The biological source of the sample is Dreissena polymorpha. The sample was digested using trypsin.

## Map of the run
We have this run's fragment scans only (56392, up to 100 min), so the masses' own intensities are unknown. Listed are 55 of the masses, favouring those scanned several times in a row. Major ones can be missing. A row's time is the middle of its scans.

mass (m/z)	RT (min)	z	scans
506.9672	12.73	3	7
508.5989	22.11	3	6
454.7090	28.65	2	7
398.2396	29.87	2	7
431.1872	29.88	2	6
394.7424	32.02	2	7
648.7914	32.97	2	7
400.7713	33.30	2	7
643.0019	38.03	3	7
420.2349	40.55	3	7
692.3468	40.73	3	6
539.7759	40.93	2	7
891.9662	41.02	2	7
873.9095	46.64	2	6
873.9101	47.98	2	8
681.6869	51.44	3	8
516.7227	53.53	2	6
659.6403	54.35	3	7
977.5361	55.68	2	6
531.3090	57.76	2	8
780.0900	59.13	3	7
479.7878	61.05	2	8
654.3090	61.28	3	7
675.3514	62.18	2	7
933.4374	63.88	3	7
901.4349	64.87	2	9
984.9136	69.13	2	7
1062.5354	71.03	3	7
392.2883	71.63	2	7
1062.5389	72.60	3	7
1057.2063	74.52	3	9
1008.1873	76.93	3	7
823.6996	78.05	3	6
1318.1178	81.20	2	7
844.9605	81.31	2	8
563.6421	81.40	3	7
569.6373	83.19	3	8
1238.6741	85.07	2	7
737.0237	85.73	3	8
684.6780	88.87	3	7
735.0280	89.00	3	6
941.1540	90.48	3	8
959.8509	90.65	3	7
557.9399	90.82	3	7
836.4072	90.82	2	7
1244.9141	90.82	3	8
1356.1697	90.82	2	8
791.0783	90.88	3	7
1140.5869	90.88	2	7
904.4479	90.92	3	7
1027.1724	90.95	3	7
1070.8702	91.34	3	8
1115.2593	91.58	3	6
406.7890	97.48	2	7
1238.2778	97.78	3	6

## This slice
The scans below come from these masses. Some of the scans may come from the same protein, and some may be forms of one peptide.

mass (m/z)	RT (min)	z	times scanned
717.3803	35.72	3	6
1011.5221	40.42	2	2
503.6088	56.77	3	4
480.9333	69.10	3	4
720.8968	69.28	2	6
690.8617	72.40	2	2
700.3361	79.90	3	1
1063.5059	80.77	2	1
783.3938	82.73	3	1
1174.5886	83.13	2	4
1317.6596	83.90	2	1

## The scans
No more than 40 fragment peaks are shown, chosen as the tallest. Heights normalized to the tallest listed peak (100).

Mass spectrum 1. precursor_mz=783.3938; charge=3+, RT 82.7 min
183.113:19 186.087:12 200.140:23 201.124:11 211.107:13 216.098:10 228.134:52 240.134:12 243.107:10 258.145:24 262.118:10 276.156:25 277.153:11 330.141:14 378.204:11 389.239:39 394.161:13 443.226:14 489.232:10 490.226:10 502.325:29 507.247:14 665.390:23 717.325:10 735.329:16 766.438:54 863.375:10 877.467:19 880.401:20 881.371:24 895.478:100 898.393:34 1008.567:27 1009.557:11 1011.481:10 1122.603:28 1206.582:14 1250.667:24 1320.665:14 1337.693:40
Top candidate: INFDTSGYISGANIETYLLEK
Posterior probability: 0.99
Other candidates: none
Source protein: Myosin motor domain-containing protein (DPMN_026642, A0A9D4RDQ0)
Ions assigned: y7 at 895.478, y6 at 766.438, b2 at 228.134, y12 at 1337.693, y3 at 389.239, b8 at 898.393, y4 at 502.325, y9 at 1122.603, y8 at 1008.567, y2 at 276.156, y2-18 at 258.145, y11 at 1250.667, b8-17 at 881.371, a2 at 200.140, y5 at 665.390, y7-18 at 877.467, int. IS-18 at 183.113, b7 at 735.329, int. SGAN at 330.141, y12-17 at 1320.665, int. IETY at 507.247, b2-17 at 211.107, int. ETY at 394.161, int. AN at 186.087, int. TYL at 378.204, int. IS at 201.124, int. YI at 277.153, b7-18 at 717.325, b4 at 490.226, int. NF at 262.118, b9 at 1011.481, int. GAN at 243.107, int. SGA at 216.098

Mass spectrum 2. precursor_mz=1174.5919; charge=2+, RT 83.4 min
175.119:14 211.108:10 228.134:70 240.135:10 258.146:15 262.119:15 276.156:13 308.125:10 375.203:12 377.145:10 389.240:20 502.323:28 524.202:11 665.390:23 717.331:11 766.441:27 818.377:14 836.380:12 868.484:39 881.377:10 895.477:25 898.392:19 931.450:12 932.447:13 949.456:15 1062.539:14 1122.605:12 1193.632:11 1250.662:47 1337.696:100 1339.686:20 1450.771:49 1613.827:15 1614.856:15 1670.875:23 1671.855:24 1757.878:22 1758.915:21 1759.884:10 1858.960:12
The same neutral mass as scan 1, at another charge. Recurring here: scan 1's y3, y4, y5, y6, y7, y9, y11 and y12.
Top candidate: INFDTSGYISGANIETYLLEK
Posterior probability: 0.99
Other candidates: none
Source protein: Myosin motor domain-containing protein (DPMN_026642, A0A9D4RDQ0)
Ions assigned: y12 at 1337.696, b2 at 228.134, y13 at 1450.771, y11 at 1250.662, y4 at 502.323, y6 at 766.441, y7 at 895.477, y15 at 1670.875, y5 at 665.390, y16 at 1757.878, y3 at 389.240, b8 at 898.392, y14 at 1613.827, int. NF at 262.119, y2-18 at 258.146, y2 at 276.156, y9 at 1122.605, y17 at 1858.960, b3 at 375.203, b7-18 at 717.331, y10 at 1193.632, b8-17 at 881.377, int. SGY at 308.125, int. NFD at 377.145, b2-17 at 211.108

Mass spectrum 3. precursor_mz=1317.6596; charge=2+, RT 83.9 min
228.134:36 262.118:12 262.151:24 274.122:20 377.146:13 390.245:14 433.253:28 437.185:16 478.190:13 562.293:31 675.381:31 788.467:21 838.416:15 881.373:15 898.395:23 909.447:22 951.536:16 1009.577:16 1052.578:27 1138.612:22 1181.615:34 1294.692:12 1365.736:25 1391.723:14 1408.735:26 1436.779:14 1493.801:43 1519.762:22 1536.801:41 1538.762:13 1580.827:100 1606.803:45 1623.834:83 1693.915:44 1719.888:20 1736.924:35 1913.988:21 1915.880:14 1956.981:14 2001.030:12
Against scan 2, this peptide measures about 286.14 Da heavier. Shared peaks include that scan's b2 and b8. Moved by the same mass: scan 2's y2 to 562.293 (y4 here), y3 to 675.381 (y5 here), y4 to 788.467 (y6 here), y5 to 951.536 (y7 here), y6 to 1052.578 (y8 here).
Top candidate: INFDTSGYISGANIETYLLEK[+43.0058]SR
Posterior probability: 0.90
Other candidates: none
Source protein: Myosin motor domain-containing protein (DPMN_026642, A0A9D4RDQ0)
Ions assigned: y14 at 1623.834, y14-17 at 1606.803, y13 at 1536.801, b2 at 228.134, y15 at 1736.924, y9 at 1181.615, y4 at 562.293, y5 at 675.381, y3 at 433.253, y8 at 1052.578, y11 at 1408.735, y2 at 262.151, b8 at 898.395, y13-17 at 1519.762, y6 at 788.467, y15-17 at 1719.888, y7 at 951.536, b8-17 at 881.373, y17 at 1956.981, y11-17 at 1391.723, int. NFDT at 478.190, int. NFD at 377.146, y10 at 1294.692, int. NF at 262.118

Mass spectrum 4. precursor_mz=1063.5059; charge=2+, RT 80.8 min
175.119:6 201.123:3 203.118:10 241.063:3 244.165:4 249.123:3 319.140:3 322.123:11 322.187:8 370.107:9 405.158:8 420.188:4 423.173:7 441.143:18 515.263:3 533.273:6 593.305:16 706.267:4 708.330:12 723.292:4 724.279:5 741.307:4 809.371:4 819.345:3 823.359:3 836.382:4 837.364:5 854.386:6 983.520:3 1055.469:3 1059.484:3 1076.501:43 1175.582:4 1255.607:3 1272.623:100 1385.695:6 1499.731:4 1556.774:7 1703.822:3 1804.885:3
Top candidate: [+43.0058]-FMTFGNIPVPGVDDAAEFR
Posterior probability: 0.40
Other candidates: none
Source protein: Myosin motor domain-containing protein (DPMN_026642, A0A9D4RDQ0), if the peptide is right
Ions assigned: y12 at 1272.623, y10 at 1076.501, y5 at 593.305, y6 at 708.330, b2 at 322.123, y2 at 322.187, b3-18 at 405.158, b3 at 423.173, y15 at 1556.774, b7 at 854.386, y1 at 175.119, y13 at 1385.695, b7-17 at 837.364, b6-17 at 724.279, y11 at 1175.582, b6 at 741.307, b7-18 at 836.382, int. TFGN at 420.188, b6-18 at 723.292, y17 at 1804.885, y16 at 1703.822, y12-17 at 1255.607, int. FGN at 319.140, y10-17 at 1059.484, int. TF at 249.123, y7 at 823.359

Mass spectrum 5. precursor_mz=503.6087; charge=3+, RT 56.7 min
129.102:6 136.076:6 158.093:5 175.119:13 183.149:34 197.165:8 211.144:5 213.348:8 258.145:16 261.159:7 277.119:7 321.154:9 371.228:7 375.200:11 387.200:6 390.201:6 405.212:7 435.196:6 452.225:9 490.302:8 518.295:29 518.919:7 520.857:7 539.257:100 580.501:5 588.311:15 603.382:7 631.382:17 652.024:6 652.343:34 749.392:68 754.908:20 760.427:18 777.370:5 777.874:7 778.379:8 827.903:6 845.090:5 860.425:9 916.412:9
Top candidate: KEFLIEPISNYR
Posterior probability: 0.99
Other candidates: none
Source protein: Myosin motor domain-containing protein (DPMN_026642, A0A9D4RDQ0)
Ions assigned: y4 at 539.257, y6 at 749.392, int. PI-28 at 183.149, y5 at 652.343, b4 at 518.295, prec^2+ at 754.908, b6 at 760.427, b5 at 631.382, b2 at 258.145, y1 at 175.119, y6^2+ at 375.200, y2-17 at 321.154, y3 at 452.225, y7-18 at 860.425, a4 at 490.302, int. FL at 261.159, b3 at 405.212, a5 at 603.382, int. EF at 277.119, int. EFL at 390.201, y3-17 at 435.196, b3-18 at 387.200, immonium Y at 136.076, int. PI at 211.144, y1-17 at 158.093

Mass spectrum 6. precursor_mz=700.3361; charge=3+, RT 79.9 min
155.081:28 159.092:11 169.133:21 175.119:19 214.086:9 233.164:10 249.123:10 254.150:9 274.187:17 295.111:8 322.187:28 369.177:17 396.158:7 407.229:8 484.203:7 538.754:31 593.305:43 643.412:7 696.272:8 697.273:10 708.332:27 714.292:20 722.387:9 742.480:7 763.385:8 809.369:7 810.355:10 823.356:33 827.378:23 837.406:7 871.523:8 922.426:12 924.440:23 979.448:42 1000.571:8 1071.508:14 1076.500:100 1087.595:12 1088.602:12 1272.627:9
Top candidate: FM[+15.9949]TFGNIPVPGVDDAAEFR
Posterior probability: 0.99
Other candidates: none
Source protein: Myosin motor domain-containing protein (DPMN_026642, A0A9D4RDQ0)
Ions assigned: y10 at 1076.500, y5 at 593.305, y9 at 979.448, y7 at 823.356, y10^2+ at 538.754, int. PG at 155.081, y2 at 322.187, y6 at 708.332, b7 at 827.378, b6 at 714.292, y1 at 175.119, int. PGVD at 369.177, y8 at 922.426, int. TF at 249.123, b7-17 at 810.355, y12 at 1272.627, int. VPG at 254.150, b2 at 295.111, b3 at 396.158, int. PGVDD at 484.203, b7-18 at 809.369

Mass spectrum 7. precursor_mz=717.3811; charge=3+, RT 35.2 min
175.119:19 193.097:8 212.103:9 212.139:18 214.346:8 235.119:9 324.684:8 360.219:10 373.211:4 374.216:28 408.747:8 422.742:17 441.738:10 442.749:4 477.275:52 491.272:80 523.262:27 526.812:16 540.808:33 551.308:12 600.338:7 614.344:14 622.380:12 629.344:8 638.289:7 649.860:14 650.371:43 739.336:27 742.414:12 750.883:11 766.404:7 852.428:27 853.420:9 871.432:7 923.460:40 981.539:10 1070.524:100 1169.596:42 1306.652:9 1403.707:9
Top candidate: KRHEVPPHVFAITDNAYR
Posterior probability: 0.99
Other candidates: none
Source protein: Myosin motor domain-containing protein (DPMN_026642, A0A9D4RDQ0)
Ions assigned: y9 at 1070.524, b8^2+ at 491.272, b5 at 650.371, y10 at 1169.596, y8 at 923.460, b9^2+ at 540.808, b6^2+ at 374.216, y6 at 739.336, y7 at 852.428, y4 at 523.262, y1 at 175.119, b7^2+ at 422.742, b11^2+ at 649.860, b10^2+ at 614.344, b4 at 551.308, a5 at 622.380, y13^2+ at 750.883, b8 at 981.539, int. PH at 235.119, y11 at 1306.652, y12 at 1403.707, y5 at 638.289

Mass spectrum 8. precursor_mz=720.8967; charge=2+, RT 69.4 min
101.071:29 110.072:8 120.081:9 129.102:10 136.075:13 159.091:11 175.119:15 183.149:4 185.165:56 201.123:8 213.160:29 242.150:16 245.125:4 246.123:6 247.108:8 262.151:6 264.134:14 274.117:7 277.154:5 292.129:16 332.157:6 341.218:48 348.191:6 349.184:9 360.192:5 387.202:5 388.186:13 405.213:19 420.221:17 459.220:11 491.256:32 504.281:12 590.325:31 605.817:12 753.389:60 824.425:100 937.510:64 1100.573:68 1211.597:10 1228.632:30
Top candidate: VIQYLAYVAASSR
Posterior probability: 0.99
Other candidates: none
Source protein: Myosin motor domain-containing protein (DPMN_026642, A0A9D4RDQ0)
Ions assigned: y8 at 824.425, y10 at 1100.573, y9 at 937.510, y7 at 753.389, a2 at 185.165, b3 at 341.218, y5 at 491.256, y6 at 590.325, y11 at 1228.632, immonium Q at 101.071, b2 at 213.160, int. IQY at 405.213, y4 at 420.221, int. QY at 292.129, int. IQ at 242.150, y1 at 175.119, int. QY-28 at 264.134, immonium Y at 136.075, y11-18^2+ at 605.817, b4 at 504.281, y11-17 at 1211.597, y3 at 349.184, y3-17 at 332.157, int. YLA at 348.191, y2 at 262.151, int. YL at 277.154, y2-17 at 245.125

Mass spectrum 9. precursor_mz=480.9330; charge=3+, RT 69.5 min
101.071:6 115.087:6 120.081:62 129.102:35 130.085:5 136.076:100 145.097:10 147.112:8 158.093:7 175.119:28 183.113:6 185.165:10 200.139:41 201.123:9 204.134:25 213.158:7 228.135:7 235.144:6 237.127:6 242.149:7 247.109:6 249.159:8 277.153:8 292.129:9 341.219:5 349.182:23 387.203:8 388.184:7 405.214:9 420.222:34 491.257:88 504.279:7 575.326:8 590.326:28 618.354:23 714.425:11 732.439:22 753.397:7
Same neutral mass as scan 8, in a different charge state and at about the same time. The peaks in common include that scan's b3, b4, y1, y3, y4, y5, y6 and y7.
Top candidate: VIQYLAYVAASSR
Posterior probability: 0.99
Other candidates: none
Source protein: Myosin motor domain-containing protein (DPMN_026642, A0A9D4RDQ0)
Ions assigned: immonium Y at 136.076, y5 at 491.257, y4 at 420.222, y1 at 175.119, y6 at 590.326, y3 at 349.182, a2 at 185.165, int. QY at 292.129, int. IQY at 405.214, int. YL-28 at 249.159, int. YL at 277.153, b2 at 213.158, y7 at 753.397, int. IQ at 242.149, y1-17 at 158.093, b4 at 504.279, immonium Q at 101.071, y5-18^2+ at 237.127, b3 at 341.219

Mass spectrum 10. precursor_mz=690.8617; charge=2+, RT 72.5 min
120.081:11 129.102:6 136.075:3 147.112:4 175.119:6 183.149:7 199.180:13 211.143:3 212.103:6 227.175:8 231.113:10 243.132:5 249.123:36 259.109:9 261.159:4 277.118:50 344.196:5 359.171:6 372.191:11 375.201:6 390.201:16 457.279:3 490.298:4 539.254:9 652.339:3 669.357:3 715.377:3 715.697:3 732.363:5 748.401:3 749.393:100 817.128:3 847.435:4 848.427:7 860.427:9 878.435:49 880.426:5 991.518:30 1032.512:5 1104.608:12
Relative to scan 5, the neutral mass is about 128.10 Da lighter. Shared peaks include that scan's y1, y4, y5, y6 and y6^2+. Moved by the same mass: that scan's b3 to 277.118 (b2 here), b4 to 390.201 (b3 here).
Top candidate: EFLIEPISNYR
Posterior probability: 0.99
Other candidates: none
Source protein: Myosin motor domain-containing protein (DPMN_026642, A0A9D4RDQ0)
Ions assigned: y6 at 749.393, b2 at 277.118, y7 at 878.435, a2 at 249.123, y8 at 991.518, b3 at 390.201, int. LI-28 at 199.180, y9 at 1104.608, b3-18 at 372.191, immonium F at 120.081, b2-18 at 259.109, y7-18 at 860.427, y4 at 539.254, int. LI at 227.175, int. PI-28 at 183.149, y6^2+ at 375.201, y1 at 175.119, y6-17 at 732.363, int. IE at 243.132, int. FL at 261.159, y5 at 652.339, int. PI at 211.143, immonium Y at 136.075

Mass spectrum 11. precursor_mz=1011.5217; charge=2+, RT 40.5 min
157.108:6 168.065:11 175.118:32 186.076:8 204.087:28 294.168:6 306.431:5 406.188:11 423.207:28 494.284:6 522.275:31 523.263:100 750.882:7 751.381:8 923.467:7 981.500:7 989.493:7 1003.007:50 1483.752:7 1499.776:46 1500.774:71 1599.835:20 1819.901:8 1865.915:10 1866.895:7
Compared with scan 7, the neutral mass is about 128.09 Da lighter. Recurring here: scan 7's y1, y4, y8 and y13^2+. Shifted by that mass: that scan's b4 to 423.207 (b3 here), b5 to 522.275 (b4 here).
Top candidate: RHEVPPHVFAITDNAYR
Posterior probability: 0.90
Other candidates: none
Source protein: Myosin motor domain-containing protein (DPMN_026642, A0A9D4RDQ0)
Ions assigned: y4 at 523.263, y13 at 1500.774, prec-17^2+ at 1003.007, b13 at 1499.776, y1 at 175.118, b4 at 522.275, b3 at 423.207, y14 at 1599.835, b3-17 at 406.188, y16 at 1865.915, y13^2+ 13C at 751.381, y13-17 at 1483.752, y8 at 923.467, y13^2+ at 750.882, a4 at 494.284, b2 at 294.168, y1-18 at 157.108

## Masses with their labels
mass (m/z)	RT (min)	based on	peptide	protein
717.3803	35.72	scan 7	KRHEVPPHVFAITDNAYR	Myosin motor domain-containing protein (A0A9D4RDQ0)
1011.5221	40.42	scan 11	RHEVPPHVFAITDNAYR	Myosin motor domain-containing protein (A0A9D4RDQ0)
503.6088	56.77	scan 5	KEFLIEPISNYR	Myosin motor domain-containing protein (A0A9D4RDQ0)
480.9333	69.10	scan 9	VIQYLAYVAASSR	Myosin motor domain-containing protein (A0A9D4RDQ0)
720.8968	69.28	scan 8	VIQYLAYVAASSR	Myosin motor domain-containing protein (A0A9D4RDQ0)
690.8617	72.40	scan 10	EFLIEPISNYR	Myosin motor domain-containing protein (A0A9D4RDQ0)
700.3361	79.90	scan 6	FM[+15.9949]TFGNIPVPGVDDAAEFR	Myosin motor domain-containing protein (A0A9D4RDQ0)
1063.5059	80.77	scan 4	[+43.0058]-FMTFGNIPVPGVDDAAEFR (only a guess)	Myosin motor domain-containing protein (A0A9D4RDQ0), if the peptide is right
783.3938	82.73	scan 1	INFDTSGYISGANIETYLLEK	Myosin motor domain-containing protein (A0A9D4RDQ0)
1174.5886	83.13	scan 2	INFDTSGYISGANIETYLLEK	Myosin motor domain-containing protein (A0A9D4RDQ0)
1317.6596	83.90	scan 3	INFDTSGYISGANIETYLLEK[+43.0058]SR	Myosin motor domain-containing protein (A0A9D4RDQ0)

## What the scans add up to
- Scans 1, 2, 3, 5, 6, 7, 8, 9, 10 and 11: 8 peptides of Myosin motor domain-containing protein (DPMN_026642, A0A9D4RDQ0). These scans cover residues 31-48, 76-88, 149-171 and 198-228 of its 1856 residues. Scan 4 may belong here too.